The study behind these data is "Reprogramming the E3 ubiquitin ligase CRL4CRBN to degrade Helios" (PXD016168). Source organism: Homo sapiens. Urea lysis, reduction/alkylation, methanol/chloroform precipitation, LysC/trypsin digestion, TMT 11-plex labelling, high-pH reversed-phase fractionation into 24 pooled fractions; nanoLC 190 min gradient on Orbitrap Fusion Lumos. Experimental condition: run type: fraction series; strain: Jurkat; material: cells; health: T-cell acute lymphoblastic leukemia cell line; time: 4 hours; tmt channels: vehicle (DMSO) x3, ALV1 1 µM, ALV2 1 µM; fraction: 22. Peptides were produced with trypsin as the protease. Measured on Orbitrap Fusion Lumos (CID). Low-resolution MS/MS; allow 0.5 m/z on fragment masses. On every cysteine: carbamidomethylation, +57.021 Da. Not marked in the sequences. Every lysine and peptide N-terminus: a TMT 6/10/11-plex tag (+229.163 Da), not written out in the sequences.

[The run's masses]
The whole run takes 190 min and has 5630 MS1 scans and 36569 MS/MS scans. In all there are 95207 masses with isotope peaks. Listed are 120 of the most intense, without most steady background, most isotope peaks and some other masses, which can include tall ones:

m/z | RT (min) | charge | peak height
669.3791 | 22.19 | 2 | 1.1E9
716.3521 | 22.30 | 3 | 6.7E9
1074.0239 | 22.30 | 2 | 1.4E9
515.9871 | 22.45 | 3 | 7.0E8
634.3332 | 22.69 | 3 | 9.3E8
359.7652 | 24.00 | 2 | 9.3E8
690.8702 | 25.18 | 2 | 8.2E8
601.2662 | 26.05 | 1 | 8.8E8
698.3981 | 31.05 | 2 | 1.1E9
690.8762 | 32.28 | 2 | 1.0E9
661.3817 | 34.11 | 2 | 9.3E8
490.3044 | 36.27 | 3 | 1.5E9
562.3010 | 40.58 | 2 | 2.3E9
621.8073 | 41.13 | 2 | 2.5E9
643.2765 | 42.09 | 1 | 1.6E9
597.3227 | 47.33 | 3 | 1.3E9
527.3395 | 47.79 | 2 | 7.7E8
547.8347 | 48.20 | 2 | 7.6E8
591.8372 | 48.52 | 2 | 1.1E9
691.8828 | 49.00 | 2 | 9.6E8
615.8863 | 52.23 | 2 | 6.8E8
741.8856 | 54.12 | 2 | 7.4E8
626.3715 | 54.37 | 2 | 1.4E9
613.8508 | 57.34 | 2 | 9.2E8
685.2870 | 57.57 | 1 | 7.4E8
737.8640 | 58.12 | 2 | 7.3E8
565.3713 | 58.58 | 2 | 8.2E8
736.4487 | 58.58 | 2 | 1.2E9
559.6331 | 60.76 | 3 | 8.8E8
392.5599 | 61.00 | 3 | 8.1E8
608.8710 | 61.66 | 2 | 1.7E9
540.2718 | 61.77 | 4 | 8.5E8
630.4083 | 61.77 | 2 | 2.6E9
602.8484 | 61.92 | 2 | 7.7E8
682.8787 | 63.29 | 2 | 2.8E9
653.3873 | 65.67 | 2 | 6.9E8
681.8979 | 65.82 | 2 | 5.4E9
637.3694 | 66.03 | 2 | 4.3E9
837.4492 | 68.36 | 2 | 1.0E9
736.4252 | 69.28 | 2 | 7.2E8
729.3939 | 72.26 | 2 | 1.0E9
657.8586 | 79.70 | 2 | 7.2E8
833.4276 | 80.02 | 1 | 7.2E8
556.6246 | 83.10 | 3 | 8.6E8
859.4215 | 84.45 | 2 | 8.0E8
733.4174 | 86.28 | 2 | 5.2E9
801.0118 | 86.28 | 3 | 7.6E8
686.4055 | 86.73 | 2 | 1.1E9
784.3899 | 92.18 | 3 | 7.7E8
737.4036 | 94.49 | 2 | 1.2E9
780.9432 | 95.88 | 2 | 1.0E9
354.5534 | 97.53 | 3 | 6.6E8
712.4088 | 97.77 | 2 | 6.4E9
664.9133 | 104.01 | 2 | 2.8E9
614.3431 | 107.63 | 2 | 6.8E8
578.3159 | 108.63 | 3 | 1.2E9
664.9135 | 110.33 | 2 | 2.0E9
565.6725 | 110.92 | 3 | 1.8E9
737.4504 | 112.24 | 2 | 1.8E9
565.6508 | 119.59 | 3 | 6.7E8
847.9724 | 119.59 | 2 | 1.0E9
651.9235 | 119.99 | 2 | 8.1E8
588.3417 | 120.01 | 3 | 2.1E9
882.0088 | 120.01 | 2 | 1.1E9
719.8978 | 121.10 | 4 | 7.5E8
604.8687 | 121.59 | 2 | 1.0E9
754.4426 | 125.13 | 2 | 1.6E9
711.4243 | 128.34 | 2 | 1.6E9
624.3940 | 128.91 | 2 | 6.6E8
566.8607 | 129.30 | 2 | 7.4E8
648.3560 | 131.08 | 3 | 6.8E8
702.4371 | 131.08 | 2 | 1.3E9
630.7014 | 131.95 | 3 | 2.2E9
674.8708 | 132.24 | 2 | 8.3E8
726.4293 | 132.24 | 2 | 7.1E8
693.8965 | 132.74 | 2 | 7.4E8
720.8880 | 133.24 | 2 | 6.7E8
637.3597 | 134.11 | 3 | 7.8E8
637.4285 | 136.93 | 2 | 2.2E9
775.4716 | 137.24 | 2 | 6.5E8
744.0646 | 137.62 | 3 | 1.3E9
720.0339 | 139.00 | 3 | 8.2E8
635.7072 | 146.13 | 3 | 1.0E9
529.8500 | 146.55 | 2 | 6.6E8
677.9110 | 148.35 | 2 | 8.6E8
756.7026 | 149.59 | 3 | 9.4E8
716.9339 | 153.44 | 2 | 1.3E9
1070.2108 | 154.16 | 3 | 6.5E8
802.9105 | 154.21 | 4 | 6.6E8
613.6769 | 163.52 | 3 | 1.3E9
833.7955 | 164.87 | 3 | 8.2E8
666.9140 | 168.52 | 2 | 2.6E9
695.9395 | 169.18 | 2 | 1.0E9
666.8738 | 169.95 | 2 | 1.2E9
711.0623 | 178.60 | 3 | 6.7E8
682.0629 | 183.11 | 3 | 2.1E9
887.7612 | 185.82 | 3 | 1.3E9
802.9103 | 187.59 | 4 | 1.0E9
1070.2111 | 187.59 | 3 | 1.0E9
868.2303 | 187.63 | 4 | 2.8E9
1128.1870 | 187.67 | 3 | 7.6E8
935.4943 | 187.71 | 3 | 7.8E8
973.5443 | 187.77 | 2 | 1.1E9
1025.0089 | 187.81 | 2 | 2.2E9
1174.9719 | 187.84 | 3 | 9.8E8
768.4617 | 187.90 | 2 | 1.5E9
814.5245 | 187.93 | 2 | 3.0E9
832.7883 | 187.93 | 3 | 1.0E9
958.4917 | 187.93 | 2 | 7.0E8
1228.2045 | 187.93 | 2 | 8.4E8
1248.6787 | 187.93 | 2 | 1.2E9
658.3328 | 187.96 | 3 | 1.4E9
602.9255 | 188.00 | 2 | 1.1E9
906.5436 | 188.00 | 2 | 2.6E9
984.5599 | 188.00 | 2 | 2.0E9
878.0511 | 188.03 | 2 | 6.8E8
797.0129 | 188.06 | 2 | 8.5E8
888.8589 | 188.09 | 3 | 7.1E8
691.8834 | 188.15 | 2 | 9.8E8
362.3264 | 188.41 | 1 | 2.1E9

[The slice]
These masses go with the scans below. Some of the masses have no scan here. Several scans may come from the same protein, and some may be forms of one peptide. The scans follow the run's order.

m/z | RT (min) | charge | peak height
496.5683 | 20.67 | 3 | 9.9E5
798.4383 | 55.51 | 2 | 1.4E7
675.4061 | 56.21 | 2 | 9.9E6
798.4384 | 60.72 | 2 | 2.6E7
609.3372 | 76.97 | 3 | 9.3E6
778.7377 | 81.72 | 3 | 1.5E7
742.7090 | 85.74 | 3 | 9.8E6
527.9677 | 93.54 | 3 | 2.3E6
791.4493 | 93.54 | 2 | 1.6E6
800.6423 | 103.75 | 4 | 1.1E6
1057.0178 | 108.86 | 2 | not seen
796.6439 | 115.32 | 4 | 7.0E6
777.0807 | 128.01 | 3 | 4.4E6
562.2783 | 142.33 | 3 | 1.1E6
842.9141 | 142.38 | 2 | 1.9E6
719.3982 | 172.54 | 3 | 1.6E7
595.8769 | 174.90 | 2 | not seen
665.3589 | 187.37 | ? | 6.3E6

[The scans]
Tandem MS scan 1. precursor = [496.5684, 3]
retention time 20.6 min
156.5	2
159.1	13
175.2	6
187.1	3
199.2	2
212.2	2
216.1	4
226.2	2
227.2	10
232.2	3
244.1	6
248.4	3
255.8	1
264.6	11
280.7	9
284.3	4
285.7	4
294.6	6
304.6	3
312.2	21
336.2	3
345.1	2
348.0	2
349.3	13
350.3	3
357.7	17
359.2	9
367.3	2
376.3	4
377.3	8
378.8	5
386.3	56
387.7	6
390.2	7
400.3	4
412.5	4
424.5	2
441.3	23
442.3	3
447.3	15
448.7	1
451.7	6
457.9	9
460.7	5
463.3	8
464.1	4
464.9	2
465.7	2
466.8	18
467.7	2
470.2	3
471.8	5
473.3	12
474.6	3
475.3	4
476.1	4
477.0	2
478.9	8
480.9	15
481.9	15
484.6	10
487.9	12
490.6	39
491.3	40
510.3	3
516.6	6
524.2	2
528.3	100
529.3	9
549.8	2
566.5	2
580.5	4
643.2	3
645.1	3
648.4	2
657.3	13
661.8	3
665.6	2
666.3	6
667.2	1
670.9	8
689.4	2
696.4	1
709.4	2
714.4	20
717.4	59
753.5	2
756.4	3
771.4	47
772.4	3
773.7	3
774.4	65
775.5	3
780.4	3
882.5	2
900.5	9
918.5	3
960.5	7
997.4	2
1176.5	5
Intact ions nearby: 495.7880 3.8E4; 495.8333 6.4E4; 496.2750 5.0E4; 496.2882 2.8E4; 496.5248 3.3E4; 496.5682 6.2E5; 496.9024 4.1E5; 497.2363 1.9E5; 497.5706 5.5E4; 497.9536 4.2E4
ID: CTPEGWSEHR (almost certain)
Source protein: Guanosine-3',5'-bis(diphosphate) 3'-pyrophosphohydrolase MESH1 (HDDC3, Q8N4P3)
Ions assigned: imm W at 159.1, y(1) at 175.2, y(4)^2+ at 264.6, y(2) at 312.2, y(5)^2+ at 357.7, b(4)^2+ at 359.2, y(6)-H2O^2+ at 377.3, b(5)-H2O^2+ at 378.8, y(6)^2+ at 386.3, b(5)^2+ at 387.7, b(1) at 390.2, y(3) at 441.3, y(3) M+1 at 442.3, a(2) at 463.3, b(6)-H2O^2+ at 471.8, b(2)-H2O at 473.3, b(6)^2+ at 480.9, prec-H2O^3+ at 490.6, b(2) at 491.3, y(4)-H2O at 510.3, y(4) at 528.3, y(4) M+1 at 529.3, b(9)^2+ at 657.3, y(5) at 714.4, b(4) at 717.4, b(5)-H2O at 756.4, y(6) at 771.4, y(6) M+1 at 772.4, b(5) at 774.4, b(5) M+1 at 775.5, y(7)-H2O at 882.5, y(7) at 900.5, b(6) at 960.5, b(8) at 1176.5

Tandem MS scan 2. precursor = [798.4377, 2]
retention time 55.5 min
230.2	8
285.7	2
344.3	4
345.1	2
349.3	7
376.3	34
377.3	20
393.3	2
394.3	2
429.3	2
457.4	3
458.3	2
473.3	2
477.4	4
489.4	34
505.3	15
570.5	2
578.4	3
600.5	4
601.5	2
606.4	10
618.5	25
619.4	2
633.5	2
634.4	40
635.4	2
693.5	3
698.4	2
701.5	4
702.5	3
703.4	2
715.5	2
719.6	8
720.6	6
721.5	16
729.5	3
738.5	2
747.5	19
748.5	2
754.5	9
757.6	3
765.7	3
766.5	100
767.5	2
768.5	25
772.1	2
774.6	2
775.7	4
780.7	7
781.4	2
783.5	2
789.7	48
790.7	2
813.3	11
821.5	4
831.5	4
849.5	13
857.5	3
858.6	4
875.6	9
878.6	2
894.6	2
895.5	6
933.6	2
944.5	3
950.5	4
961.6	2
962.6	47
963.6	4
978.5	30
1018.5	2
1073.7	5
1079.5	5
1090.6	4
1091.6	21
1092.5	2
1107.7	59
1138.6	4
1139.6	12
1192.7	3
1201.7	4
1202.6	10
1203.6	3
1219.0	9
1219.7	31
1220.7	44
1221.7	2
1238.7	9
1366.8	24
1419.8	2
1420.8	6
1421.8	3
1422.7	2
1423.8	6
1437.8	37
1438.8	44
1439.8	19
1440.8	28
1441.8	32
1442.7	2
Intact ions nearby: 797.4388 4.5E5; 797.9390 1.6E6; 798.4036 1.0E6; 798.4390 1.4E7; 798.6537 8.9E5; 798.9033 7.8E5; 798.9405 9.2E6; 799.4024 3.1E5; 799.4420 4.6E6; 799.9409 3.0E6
ID: FQESQEEIK (almost certain)
Source protein: Centromere-associated protein E (CENPE, Q02224)
Ions assigned: a(1) at 349.3, y(1) at 376.3, b(1) at 377.3, a(2) at 477.4, y(2) at 489.4, b(2) at 505.3, y(3)-H2O at 600.5, a(3) at 606.4, y(3) at 618.5, y(3) M+1 at 619.4, b(3) at 634.4, b(3) M+1 at 635.4, a(4) at 693.5, b(4) at 721.5, y(4)-H2O at 729.5, y(4) at 747.5, y(4) M+1 at 748.5, prec-H2O^2+ at 789.7, a(5) at 821.5, b(5)-H2O at 831.5, b(5) at 849.5, y(5)-H2O at 857.5, y(5)-NH3 at 858.6, y(5) at 875.6, y(6)-H2O at 944.5, a(6) at 950.5, y(6) at 962.6, y(6) M+1 at 963.6, b(6) at 978.5, y(7)-H2O at 1073.7, a(7) at 1079.5, b(7)-NH3 at 1090.6, y(7) at 1091.6, y(7) M+1 at 1092.5, b(7) at 1107.7, a(8) at 1192.7, y(8)-H2O at 1201.7, b(8)-H2O or y(8)-NH3 at 1202.6, y(8) at 1219.7, b(8) at 1220.7, b(8) M+1 at 1221.7

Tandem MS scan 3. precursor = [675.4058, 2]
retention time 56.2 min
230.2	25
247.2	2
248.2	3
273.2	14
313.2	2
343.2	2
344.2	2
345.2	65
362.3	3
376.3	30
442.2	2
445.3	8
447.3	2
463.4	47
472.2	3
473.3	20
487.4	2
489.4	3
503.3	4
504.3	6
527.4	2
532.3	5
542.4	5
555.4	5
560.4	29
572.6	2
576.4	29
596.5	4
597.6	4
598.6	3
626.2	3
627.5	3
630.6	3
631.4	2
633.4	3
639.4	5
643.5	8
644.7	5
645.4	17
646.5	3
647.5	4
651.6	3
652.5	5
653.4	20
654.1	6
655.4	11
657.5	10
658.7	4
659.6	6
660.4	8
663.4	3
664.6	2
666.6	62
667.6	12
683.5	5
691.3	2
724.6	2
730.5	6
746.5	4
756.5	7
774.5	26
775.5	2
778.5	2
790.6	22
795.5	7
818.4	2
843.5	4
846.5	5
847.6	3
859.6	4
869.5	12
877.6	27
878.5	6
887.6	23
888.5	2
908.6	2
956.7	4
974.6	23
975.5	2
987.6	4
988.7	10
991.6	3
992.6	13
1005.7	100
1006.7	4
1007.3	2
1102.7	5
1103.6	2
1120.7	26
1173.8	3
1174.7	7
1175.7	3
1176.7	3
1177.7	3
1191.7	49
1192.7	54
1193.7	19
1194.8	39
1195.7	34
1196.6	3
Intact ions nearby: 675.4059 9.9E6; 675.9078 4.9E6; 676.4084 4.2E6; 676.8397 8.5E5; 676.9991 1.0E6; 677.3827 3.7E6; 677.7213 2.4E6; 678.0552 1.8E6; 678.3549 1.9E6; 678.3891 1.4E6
ID: DQSLTLSK (almost certain)
Source protein: Centromere-associated protein E (CENPE, Q02224)
Ions assigned: b(1) at 345.2, y(1) at 376.3, y(2) at 463.4, b(2) at 473.3, a(3) at 532.3, b(3)-H2O at 542.4, b(3) at 560.4, y(3) at 576.4, a(4) at 645.4, b(4)-H2O at 655.4, y(4)-H2O at 659.6, y(4)-NH3 at 660.4, prec-H2O^2+ at 666.6, a(5) at 746.5, b(5)-H2O at 756.5, b(5) at 774.5, b(5) M+1 at 775.5, y(5) at 790.6, b(6)-H2O at 869.5, y(6) at 877.6, y(6) M+1 at 878.5, b(6) at 887.6, b(6) M+1 at 888.5, b(7)-H2O at 956.7, b(7) at 974.6, b(7) M+1 at 975.5, y(7)-H2O at 987.6, y(7)-NH3 at 988.7, y(7) at 1005.7, y(7) M+1 at 1006.7

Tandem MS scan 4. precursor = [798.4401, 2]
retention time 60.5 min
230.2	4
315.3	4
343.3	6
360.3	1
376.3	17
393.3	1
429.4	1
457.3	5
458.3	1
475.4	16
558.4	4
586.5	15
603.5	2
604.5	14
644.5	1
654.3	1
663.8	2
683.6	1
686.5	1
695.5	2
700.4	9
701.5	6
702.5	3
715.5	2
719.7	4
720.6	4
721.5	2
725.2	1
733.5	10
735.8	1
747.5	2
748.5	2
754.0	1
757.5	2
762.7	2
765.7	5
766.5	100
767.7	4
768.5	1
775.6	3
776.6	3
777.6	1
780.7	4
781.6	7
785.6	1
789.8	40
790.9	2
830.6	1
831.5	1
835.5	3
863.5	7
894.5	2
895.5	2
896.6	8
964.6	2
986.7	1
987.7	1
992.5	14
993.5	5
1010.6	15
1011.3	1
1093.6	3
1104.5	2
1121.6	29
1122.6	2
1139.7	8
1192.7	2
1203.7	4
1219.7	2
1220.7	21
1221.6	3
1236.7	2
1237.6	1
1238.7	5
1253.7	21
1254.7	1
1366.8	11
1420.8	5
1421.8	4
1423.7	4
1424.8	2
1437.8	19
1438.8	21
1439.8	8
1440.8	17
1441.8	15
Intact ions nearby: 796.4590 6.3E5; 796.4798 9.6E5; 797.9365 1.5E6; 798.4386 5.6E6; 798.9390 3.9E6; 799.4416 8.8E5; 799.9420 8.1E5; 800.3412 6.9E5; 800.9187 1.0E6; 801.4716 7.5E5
ID: LNENYEEVK (almost certain)
Source protein: Centromere-associated protein E (CENPE, Q02224)
Ions assigned: a(1) at 315.3, b(1) at 343.3, y(1) at 376.3, y(2) at 475.4, a(3) at 558.4, b(3) or y(3)-H2O at 586.5, y(3) at 604.5, b(4) at 700.4, y(4) at 733.5, prec-H2O^2+ at 789.8, a(5) at 835.5, b(5) at 863.5, y(5) at 896.6, a(6) at 964.6, b(6) at 992.5, y(6) at 1010.6, a(7) at 1093.6, b(7) at 1121.6, y(7) at 1139.7, b(8)-NH3 at 1203.7, b(8) at 1220.7, b(8) M+1 at 1221.6, y(8)-NH3 at 1236.7, y(8)-NH3 M+1 at 1237.6, y(8) at 1253.7, y(8) M+1 at 1254.7

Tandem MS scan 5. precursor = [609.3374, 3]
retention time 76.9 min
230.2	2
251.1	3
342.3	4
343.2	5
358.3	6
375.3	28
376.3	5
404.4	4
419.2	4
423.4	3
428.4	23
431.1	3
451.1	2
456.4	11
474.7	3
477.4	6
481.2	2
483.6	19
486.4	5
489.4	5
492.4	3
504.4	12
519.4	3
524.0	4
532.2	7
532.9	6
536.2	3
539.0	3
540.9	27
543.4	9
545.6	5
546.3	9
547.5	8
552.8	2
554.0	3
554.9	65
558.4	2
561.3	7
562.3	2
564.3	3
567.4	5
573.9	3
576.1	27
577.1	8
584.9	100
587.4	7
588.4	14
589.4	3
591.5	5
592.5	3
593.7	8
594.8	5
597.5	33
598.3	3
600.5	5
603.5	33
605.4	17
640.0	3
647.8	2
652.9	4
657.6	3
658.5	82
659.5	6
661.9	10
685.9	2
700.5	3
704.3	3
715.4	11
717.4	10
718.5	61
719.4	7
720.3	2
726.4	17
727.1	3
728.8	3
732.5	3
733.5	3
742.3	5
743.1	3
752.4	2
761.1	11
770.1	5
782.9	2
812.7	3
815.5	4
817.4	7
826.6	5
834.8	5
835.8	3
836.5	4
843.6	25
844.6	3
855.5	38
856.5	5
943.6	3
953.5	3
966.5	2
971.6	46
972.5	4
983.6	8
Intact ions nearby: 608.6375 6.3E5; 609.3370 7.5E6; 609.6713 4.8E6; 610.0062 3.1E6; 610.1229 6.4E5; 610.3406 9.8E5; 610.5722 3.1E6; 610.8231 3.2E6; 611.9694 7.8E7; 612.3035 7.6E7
ID: LLSDGQQHLTESLR (almost certain)
Source protein: Centromere-associated protein E (CENPE, Q02224)
Ions assigned: b(1) at 343.2, y(3) at 375.3, y(3) M+1 at 376.3, a(2) or y(7)^2+ at 428.4, b(2) at 456.4, y(4) at 504.4, b(3) at 543.4, b(8)^2+ at 554.9, y(10)-H2O^2+ at 576.1, y(10)^2+ at 584.9, y(5)-H2O at 587.4, y(5)-NH3 at 588.4, y(5)-NH3 M+1 at 589.4, prec-H2O^3+ at 603.5, y(5) at 605.4, b(4) at 658.5, b(4) M+1 at 659.5, b(10)^2+ at 661.9, y(12)^2+ at 685.9, y(6)-H2O at 700.5, b(5) at 715.4, b(11)-H2O^2+ at 717.4, y(6) at 718.5, y(6) M+1 at 719.4, b(11)^2+ at 726.4, b(12)-H2O^2+ at 761.1, b(6) at 843.6, b(6) M+1 at 844.6, y(7) at 855.5, y(7) M+1 at 856.5, b(7) at 971.6, b(7) M+1 at 972.5, y(8) at 983.6

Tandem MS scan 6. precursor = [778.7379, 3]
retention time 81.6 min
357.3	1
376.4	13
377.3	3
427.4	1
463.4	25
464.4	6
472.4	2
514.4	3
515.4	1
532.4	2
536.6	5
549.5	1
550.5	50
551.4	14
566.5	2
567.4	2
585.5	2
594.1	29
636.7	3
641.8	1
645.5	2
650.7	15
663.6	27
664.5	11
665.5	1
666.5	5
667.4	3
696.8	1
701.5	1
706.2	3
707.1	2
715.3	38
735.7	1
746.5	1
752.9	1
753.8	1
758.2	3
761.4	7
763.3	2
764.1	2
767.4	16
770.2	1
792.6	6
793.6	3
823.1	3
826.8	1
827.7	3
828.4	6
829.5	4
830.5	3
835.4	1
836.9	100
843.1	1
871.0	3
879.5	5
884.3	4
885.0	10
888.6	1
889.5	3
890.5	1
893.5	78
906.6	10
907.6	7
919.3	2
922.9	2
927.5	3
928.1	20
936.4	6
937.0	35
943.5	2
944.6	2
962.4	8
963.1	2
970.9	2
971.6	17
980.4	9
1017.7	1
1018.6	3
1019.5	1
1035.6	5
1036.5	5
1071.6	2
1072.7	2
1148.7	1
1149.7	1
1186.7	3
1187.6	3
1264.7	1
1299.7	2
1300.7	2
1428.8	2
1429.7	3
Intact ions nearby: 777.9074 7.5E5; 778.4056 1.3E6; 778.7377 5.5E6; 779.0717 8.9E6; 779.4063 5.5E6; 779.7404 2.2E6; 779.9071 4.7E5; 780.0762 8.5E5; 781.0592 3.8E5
ID: HAEVYNQDLENELSSK (almost certain)
Source protein: Centromere-associated protein E (CENPE, Q02224)
Ions assigned: y(1) at 376.4, y(1) M+1 at 377.3, y(2) at 463.4, y(2) M+1 at 464.4, y(3)-H2O at 532.4, y(3) at 550.5, y(3) M+1 at 551.4, b(3) at 567.4, b(8)^2+ at 594.1, b(9)^2+ at 650.7, y(4) at 663.6, y(4) M+1 at 664.5, b(4) at 666.5, b(4) M+1 at 667.4, b(10)^2+ at 715.3, y(5) at 792.6, y(5) M+1 at 793.6, y(6)-NH3 at 889.5, y(6)-NH3 M+1 at 890.5, y(6) at 906.6, y(6) M+1 at 907.6, b(6) at 943.5, b(6) M+1 at 944.6, b(15)^2+ at 980.4, y(7)-NH3 at 1018.6, y(7)-NH3 M+1 at 1019.5, y(7) at 1035.6, b(7) at 1071.6, y(8) at 1148.7, b(8) at 1186.7, b(10) at 1428.8

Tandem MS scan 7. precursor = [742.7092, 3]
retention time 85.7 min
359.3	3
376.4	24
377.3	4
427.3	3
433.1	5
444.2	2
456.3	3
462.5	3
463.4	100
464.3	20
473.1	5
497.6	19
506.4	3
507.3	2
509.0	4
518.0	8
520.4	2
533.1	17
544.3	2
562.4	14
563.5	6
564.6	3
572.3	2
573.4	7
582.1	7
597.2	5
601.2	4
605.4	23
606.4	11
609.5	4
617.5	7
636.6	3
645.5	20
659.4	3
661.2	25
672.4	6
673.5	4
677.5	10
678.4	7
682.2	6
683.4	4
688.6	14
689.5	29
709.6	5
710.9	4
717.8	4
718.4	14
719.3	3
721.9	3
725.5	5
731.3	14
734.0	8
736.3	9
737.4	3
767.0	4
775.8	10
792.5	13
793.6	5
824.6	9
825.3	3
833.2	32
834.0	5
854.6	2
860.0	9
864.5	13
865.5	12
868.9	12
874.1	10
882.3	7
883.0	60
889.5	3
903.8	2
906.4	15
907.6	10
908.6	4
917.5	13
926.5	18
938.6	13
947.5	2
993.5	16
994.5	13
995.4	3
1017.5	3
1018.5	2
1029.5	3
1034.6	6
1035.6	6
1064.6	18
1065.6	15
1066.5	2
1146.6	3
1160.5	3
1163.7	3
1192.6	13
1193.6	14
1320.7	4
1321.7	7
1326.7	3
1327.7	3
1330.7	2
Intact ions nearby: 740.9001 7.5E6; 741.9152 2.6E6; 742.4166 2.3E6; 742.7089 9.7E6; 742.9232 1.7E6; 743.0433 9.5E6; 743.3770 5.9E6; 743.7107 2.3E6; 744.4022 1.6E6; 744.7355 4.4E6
ID: EFVMQEAQQNDDVSK (almost certain)
Source protein: Serine/threonine-protein phosphatase 4 regulatory subunit 3A (PPP4R3A, Q6IN85)
Ions assigned: y(1) at 376.4, y(1) M+1 at 377.3, y(2) at 463.4, y(2) M+1 at 464.3, b(2) at 506.4, y(7)^2+ at 518.0, b(7)^2+ at 533.1, y(3) at 562.4, y(3) M+1 at 563.5, b(3) at 605.4, b(3) M+1 at 606.4, y(9)^2+ at 617.5, y(4)-H2O at 659.4, b(9)^2+ at 661.2, y(4) at 677.5, b(4) at 736.3, b(4) M+1 at 737.4, b(11)^2+ at 775.8, y(5) at 792.5, y(5) M+1 at 793.6, b(12)^2+ at 833.2, b(5) at 864.5, y(6)-NH3 at 889.5, y(6) at 906.4, y(6) M+1 at 907.6, b(6) at 993.5, y(7) at 1034.6, b(7) at 1064.6, b(7) M+1 at 1065.6, b(8) at 1192.6, b(9) at 1320.7

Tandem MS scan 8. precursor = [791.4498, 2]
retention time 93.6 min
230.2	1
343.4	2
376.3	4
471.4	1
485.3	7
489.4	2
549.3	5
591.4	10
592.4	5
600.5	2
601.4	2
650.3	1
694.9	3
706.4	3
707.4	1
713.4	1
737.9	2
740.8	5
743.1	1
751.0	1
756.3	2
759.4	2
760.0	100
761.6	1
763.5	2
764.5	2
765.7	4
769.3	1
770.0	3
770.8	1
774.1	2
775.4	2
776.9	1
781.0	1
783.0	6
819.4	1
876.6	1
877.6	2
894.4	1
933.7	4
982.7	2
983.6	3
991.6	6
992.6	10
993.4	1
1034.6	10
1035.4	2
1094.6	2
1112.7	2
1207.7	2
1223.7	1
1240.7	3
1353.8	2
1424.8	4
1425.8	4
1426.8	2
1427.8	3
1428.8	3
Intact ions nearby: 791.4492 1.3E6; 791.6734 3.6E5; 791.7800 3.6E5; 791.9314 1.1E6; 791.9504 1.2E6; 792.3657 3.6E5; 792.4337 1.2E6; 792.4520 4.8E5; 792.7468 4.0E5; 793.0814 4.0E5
ID: LQEYIDSQK (highly likely)
Source protein: Centromere-associated protein E (CENPE, Q02224)
Ions assigned: y(1) at 376.3, y(3) at 591.4, b(3) at 600.5, y(4) at 706.4, y(4) M+1 at 707.4, b(4) at 763.5, b(5) at 876.6, y(6) at 982.7, b(6) at 991.6, y(7)-NH3 at 1094.6

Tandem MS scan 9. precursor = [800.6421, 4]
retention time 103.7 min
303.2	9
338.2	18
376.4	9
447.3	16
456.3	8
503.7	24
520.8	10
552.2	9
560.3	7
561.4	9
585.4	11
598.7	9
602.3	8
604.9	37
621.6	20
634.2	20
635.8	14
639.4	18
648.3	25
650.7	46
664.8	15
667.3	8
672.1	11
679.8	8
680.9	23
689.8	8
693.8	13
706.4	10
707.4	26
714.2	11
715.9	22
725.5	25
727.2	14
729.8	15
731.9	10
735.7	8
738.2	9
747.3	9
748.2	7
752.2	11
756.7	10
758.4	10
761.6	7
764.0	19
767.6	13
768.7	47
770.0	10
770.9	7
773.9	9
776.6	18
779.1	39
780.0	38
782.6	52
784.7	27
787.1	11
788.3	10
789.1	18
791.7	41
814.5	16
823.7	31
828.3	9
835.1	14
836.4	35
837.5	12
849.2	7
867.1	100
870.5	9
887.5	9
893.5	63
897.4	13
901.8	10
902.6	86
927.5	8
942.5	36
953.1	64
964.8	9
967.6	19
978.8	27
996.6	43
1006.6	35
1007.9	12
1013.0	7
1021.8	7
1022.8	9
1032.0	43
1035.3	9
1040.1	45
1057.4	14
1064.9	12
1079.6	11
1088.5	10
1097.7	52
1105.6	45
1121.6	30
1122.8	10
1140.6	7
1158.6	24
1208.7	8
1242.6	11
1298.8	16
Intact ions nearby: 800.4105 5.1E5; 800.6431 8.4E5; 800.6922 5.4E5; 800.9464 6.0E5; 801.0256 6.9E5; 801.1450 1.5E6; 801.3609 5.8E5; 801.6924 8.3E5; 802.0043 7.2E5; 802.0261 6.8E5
ID: EGSGFEGLDSSTASSM(ox)ELEELRHEK (almost certain)
Source protein: Golgin subfamily A member 5 (GOLGA5, Q8TBA6)
Ions assigned: y(1) at 376.4, y(5)^2+ at 456.3, y(6)^2+ at 520.8, b(4) at 560.3, y(7)^2+ at 585.4, y(9)^2+ at 706.4, b(5) at 707.4, b(13)-H2O^2+ at 725.5, y(11)^2+ at 823.7, b(6) at 836.4, b(6) M+1 at 837.5, y(12)^2+ at 867.1, b(7) at 893.5, y(13)^2+ at 902.6, y(14)^2+ at 953.1, y(15)^2+ at 996.6, b(8) at 1006.6, y(16)^2+ at 1040.1, y(17)^2+ at 1097.7, b(9) at 1121.6, b(9) M+1 at 1122.8, b(10) at 1208.7

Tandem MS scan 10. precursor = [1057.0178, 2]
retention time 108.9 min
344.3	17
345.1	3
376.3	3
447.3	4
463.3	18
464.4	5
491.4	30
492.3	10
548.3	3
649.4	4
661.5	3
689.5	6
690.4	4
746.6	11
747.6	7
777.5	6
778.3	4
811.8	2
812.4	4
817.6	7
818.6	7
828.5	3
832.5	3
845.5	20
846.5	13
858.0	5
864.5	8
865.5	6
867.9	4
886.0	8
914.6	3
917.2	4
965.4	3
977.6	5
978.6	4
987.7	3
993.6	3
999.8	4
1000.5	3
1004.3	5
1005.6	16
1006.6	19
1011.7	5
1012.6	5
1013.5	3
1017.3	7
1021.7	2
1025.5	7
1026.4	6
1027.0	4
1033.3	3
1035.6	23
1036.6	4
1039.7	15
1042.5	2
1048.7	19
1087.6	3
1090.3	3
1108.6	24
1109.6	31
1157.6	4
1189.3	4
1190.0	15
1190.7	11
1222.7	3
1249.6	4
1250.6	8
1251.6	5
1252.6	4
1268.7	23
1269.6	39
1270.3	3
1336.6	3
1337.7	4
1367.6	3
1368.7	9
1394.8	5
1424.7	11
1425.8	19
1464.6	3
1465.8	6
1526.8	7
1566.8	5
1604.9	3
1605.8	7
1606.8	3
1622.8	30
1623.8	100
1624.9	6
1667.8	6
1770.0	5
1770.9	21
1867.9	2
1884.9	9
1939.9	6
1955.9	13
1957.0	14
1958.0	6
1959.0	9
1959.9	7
ID: NFPTGVCPFSGATTGTGGR (almost certain)
Source protein: Phosphoribosylformylglycinamidine synthase (PFAS, O15067)
Ions assigned: b(1) at 344.3, y(5) at 447.3, a(2) at 463.3, b(2) at 491.4, b(2) M+1 at 492.3, y(6) at 548.3, y(7) at 649.4, a(4) at 661.5, b(4) at 689.5, b(5) at 746.6, b(5) M+1 at 747.6, y(9) at 777.5, a(6) at 817.6, b(6)-NH3 at 828.5, b(6) at 845.5, b(6) M+1 at 846.5, y(10) at 864.5, a(7) at 977.6, y(11)-H2O at 993.6, b(7) at 1005.6, y(12) at 1108.6, b(9) at 1249.6, y(13)-H2O at 1250.6, y(13) at 1268.7, b(10) at 1336.6, y(14) at 1367.6, y(15) at 1424.7, b(12) at 1464.6, y(17)-H2O at 1604.9, y(17)-NH3 at 1605.8, y(17)-NH3 M+1 at 1606.8, y(17) at 1622.8, y(18) at 1770.0

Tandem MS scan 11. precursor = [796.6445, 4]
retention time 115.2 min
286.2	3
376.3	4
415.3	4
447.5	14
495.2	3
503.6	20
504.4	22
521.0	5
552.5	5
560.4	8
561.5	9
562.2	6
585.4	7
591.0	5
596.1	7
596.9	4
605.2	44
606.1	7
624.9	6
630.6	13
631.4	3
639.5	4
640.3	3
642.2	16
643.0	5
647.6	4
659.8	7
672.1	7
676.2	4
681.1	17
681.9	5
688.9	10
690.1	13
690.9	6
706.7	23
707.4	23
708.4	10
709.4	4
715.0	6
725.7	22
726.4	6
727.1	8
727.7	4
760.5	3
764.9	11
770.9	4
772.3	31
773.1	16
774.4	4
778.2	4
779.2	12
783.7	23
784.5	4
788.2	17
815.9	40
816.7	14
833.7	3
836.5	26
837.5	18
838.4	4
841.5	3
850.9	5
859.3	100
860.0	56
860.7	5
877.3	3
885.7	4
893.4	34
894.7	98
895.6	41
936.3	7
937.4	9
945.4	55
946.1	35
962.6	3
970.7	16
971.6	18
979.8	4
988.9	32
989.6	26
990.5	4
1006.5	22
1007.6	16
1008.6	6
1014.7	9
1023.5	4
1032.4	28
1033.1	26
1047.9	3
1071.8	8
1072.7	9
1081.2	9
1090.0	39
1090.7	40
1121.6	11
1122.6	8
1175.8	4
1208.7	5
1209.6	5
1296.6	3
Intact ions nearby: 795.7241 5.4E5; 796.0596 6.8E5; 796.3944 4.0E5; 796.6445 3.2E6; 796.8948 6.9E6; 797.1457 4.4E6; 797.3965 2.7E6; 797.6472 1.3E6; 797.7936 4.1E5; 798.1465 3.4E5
Relative to scan 9, this peptide measures about 15.99 Da lighter. Recurring here: that scan's b(5), b(6), b(7), b(8), b(9), b(10), y(1) and y(9)^2+. Moved by the same mass, divided by the ion's charge: scan 9's y(12)^2+ to 859.3, y(13)^2+ to 894.7, y(14)^2+ to 945.4, y(15)^2+ to 988.9, y(16)^2+ to 1032.4.
ID: EGSGFEGLDSSTASSMELEELRHEK (almost certain)
Source protein: Golgin subfamily A member 5 (GOLGA5, Q8TBA6)
Ions assigned: y(1) at 376.3, b(4) at 560.4, b(9)^2+ at 561.5, y(14)^3+ at 630.6, y(8)^2+ at 642.2, b(12)-H2O^2+ at 690.1, y(9)^2+ at 706.7, b(5) at 707.4, b(5) M+1 at 708.4, y(10)^2+ at 772.3, y(19)^3+ at 783.7, b(6) at 836.5, b(6) M+1 at 837.5, y(12)^2+ at 859.3, b(7) at 893.4, y(13)^2+ at 894.7, y(14)^2+ at 945.4, y(15)^2+ at 988.9, b(8) at 1006.5, b(8) M+1 at 1007.6, y(16)^2+ at 1032.4, b(19)^2+ at 1072.7, y(17)^2+ at 1090.0, b(9) at 1121.6, b(9) M+1 at 1122.6, b(10) at 1208.7, b(10) M+1 at 1209.6

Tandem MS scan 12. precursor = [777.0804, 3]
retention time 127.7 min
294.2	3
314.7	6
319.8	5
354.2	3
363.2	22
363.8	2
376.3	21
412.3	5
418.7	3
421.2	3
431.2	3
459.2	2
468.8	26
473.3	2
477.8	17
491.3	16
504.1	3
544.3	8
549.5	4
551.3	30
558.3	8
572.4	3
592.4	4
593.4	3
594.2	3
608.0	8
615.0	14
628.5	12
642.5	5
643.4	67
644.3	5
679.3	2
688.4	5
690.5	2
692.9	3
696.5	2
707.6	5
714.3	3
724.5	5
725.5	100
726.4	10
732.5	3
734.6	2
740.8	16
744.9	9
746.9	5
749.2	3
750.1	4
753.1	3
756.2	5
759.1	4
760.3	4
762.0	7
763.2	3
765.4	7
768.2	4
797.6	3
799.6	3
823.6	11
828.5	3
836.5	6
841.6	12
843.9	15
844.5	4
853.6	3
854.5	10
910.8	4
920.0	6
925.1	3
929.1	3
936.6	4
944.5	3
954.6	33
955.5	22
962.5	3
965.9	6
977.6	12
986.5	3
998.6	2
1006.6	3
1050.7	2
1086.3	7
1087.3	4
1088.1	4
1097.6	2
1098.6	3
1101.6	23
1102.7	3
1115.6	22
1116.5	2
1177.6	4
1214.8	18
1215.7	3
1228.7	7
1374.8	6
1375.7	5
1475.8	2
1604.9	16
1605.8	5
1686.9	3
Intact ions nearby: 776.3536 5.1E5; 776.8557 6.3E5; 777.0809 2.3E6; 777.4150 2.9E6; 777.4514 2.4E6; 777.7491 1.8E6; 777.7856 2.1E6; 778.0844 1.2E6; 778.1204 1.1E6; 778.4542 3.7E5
ID: ENAVPTIFLCTEPHDK (almost certain)
Source protein: THAP domain-containing protein 1 (THAP1, Q9NVV9)
Ions assigned: y(3)^2+ at 314.7, y(4)^2+ at 363.2, y(1) at 376.3, b(7)^2+ at 477.8, y(2) at 491.3, b(3) at 544.3, b(8)^2+ at 551.3, y(7)^2+ at 558.3, b(9)^2+ at 608.0, y(8)^2+ at 615.0, y(3) at 628.5, b(4) at 643.4, b(4) M+1 at 644.3, y(4) at 725.5, y(4) M+1 at 726.4, y(10)^2+ at 744.9, y(5)-H2O at 836.5, b(6) at 841.6, y(12)^2+ at 843.9, y(5) at 854.5, y(14)^2+ at 929.1, b(7)-H2O at 936.6, b(7) at 954.6, y(6) at 955.5, b(15)^2+ at 977.6, y(7)-H2O at 1097.6, b(8) at 1101.6, b(8) M+1 at 1102.7, y(7) at 1115.6, y(7) M+1 at 1116.5, b(9) at 1214.8, b(9) M+1 at 1215.7, y(8) at 1228.7, b(10) at 1374.8, b(11) at 1475.8, b(12) at 1604.9, b(12) M+1 at 1605.8, y(12) at 1686.9

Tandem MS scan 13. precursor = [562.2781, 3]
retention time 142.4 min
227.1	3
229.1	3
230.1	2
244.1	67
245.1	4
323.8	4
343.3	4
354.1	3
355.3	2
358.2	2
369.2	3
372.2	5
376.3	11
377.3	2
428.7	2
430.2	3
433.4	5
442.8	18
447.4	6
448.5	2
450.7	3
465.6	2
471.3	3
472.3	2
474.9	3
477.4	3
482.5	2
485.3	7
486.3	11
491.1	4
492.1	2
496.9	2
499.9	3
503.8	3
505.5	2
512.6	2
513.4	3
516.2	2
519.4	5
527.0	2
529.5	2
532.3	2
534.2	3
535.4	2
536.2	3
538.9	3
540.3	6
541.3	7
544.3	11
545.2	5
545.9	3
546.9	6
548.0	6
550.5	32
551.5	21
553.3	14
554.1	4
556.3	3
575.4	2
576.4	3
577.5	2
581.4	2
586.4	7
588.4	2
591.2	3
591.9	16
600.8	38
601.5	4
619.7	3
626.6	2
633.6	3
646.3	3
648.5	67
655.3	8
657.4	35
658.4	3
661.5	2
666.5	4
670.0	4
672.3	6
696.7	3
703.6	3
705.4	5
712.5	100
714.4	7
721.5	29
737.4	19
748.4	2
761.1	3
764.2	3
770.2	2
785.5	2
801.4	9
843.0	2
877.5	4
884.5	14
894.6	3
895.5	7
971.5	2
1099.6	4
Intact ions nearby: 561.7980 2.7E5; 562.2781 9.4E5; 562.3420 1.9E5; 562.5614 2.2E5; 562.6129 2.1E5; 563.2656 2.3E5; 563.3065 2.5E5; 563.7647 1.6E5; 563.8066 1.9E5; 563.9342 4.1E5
ID: EFCAFSQTLQPQ (almost certain)
Source protein: Serine/threonine-protein phosphatase 4 regulatory subunit 3A (PPP4R3A, Q6IN85) (or a close relative)
Ions assigned: y(2) at 244.1, y(3) at 372.2, b(5)^2+ at 442.8, y(4) at 485.3, b(6)^2+ at 486.3, b(7)^2+ at 550.5, y(5) at 586.4, b(8)-H2O^2+ at 591.9, b(8)^2+ at 600.8, b(9)-H2O^2+ at 648.5, b(9)^2+ at 657.4, b(10)-H2O^2+ at 712.5, y(6) at 714.4, b(10)^2+ at 721.5, b(4) at 737.4, y(7) at 801.4, b(5) at 884.5, b(6) at 971.5, b(7) at 1099.6

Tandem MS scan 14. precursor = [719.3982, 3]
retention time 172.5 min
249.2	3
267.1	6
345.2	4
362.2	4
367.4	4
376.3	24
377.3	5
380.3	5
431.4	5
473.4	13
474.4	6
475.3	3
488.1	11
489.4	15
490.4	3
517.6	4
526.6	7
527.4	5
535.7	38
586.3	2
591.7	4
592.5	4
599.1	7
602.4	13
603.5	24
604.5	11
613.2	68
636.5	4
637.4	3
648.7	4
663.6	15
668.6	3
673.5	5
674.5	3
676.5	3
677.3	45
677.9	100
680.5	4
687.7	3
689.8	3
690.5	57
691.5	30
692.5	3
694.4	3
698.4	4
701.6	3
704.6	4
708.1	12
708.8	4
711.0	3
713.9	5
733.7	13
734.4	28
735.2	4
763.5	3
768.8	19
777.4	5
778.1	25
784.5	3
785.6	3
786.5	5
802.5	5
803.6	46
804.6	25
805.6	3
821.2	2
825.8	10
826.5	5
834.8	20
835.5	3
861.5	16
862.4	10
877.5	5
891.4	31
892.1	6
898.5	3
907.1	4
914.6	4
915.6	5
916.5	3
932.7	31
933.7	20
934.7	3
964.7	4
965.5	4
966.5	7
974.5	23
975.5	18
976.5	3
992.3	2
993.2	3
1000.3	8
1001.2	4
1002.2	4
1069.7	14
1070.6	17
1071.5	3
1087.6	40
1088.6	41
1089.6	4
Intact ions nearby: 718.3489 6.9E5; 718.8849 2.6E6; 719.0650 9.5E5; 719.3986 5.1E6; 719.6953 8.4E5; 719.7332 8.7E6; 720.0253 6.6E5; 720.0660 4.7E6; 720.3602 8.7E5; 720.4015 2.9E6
ID: DQEMQLIHEISNLK (almost certain)
Source protein: Centromere-associated protein E (CENPE, Q02224)
Ions assigned: b(1) at 345.2, y(1) at 376.3, y(1) M+1 at 377.3, b(2) at 473.4, y(2) at 489.4, y(2) M+1 at 490.4, y(7)^2+ at 535.7, b(3) at 602.4, y(3) at 603.5, y(3) M+1 at 604.5, b(8)^2+ at 613.2, b(9)^2+ at 677.3, y(4) at 690.5, y(4) M+1 at 691.5, b(10)^2+ at 733.7, y(11)^2+ at 778.1, y(5)-NH3 at 786.5, y(5) at 803.6, y(5) M+1 at 804.6, b(12)^2+ at 834.8, b(5) at 861.5, b(5) M+1 at 862.4, b(13)^2+ at 891.4, y(6)-H2O at 914.6, y(6)-NH3 at 915.6, y(6)-NH3 M+1 at 916.5, y(6) at 932.7, y(6) M+1 at 933.7, b(6) at 974.5, b(6) M+1 at 975.5, y(7) at 1069.7, b(7)-NH3 at 1070.6, b(7)-NH3 M+1 at 1071.5, b(7) at 1087.6

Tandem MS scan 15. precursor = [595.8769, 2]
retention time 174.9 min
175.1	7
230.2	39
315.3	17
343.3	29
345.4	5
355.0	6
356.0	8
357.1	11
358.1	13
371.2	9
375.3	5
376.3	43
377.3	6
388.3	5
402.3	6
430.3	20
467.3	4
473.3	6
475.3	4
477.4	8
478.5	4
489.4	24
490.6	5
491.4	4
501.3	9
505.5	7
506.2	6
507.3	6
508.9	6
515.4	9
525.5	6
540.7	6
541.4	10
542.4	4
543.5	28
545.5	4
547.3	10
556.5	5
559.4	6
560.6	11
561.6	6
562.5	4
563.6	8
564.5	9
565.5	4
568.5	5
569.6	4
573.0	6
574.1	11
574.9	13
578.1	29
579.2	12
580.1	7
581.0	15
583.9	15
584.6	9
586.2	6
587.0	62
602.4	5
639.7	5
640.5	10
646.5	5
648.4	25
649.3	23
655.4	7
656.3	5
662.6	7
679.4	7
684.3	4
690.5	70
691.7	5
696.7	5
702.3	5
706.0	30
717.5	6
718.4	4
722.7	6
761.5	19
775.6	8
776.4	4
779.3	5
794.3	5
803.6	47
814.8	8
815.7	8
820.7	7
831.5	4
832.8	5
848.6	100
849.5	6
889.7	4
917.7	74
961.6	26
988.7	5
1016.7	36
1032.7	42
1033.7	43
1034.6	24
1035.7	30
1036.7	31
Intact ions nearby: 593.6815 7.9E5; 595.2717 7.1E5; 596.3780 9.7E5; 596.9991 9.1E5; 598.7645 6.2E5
ID: LSLFLNVR (almost certain)
Source protein: Myeloid differentiation primary response protein MyD88 (MYD88, Q99836)
Ions assigned: y(1) at 175.1, a(1) at 315.3, b(1) at 343.3, y(3)-NH3 at 371.2, y(3) at 388.3, a(2) at 402.3, b(2) at 430.3, y(4) at 501.3, a(3) at 515.4, b(3)-H2O at 525.5, b(3) at 543.5, prec-H2O^2+ at 587.0, y(5) at 648.4, b(4) at 690.5, b(4) M+1 at 691.7, y(6) at 761.5, a(5) at 775.6, b(5) at 803.6, y(7)-NH3 at 831.5, y(7) at 848.6, y(7) M+1 at 849.5, b(6) at 917.7, a(7) at 988.7, b(7) at 1016.7

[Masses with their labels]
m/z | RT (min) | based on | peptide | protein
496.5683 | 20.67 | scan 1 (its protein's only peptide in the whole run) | CTPEGWSEHR | HDDC3 (rests on one peptide)
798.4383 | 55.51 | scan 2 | FQESQEEIK | CENPE
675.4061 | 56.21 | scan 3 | DQSLTLSK | CENPE
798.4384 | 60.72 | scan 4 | LNENYEEVK | CENPE
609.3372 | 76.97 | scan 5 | LLSDGQQHLTESLR | CENPE
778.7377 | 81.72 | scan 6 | HAEVYNQDLENELSSK | CENPE
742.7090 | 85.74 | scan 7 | EFVMQEAQQNDDVSK | PPP4R3A
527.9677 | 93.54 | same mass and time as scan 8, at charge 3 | LQEYIDSQK | CENPE
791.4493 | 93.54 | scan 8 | LQEYIDSQK | CENPE
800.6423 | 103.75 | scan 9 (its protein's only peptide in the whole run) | EGSGFEGLDSSTASSM(ox)ELEELRHEK | GOLGA5 (rests on one peptide)
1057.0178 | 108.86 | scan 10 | NFPTGVCPFSGATTGTGGR | PFAS
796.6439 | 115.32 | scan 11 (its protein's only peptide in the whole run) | EGSGFEGLDSSTASSMELEELRHEK | GOLGA5 (rests on one peptide)
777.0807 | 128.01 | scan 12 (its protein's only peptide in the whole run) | ENAVPTIFLCTEPHDK | THAP1 (rests on one peptide)
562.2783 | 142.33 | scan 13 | EFCAFSQTLQPQ | PPP4R3A (or a close relative)
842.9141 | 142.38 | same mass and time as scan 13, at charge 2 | EFCAFSQTLQPQ | PPP4R3A (or a close relative)
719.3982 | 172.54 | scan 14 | DQEMQLIHEISNLK | CENPE
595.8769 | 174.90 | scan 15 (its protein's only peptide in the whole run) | LSLFLNVR | MYD88 (rests on one peptide)
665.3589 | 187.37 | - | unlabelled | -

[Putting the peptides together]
- Scans 2, 3, 4, 5, 6, 8 and 14: 7 peptides of Centromere-associated protein E (CENPE, Q02224). These scans cover residues 547-560, 565-580, 594-602, 1188-1196, 1337-1345, 1858-1865 and 2081-2094 of its 2701 residues.
- Scans 7 and 13: 2 peptides of Serine/threonine-protein phosphatase 4 regulatory subunit 3A (PPP4R3A, Q6IN85). These scans cover residues 337-348 and 398-412 of its 833 residues. 1 of the peptides could also come from a close relative.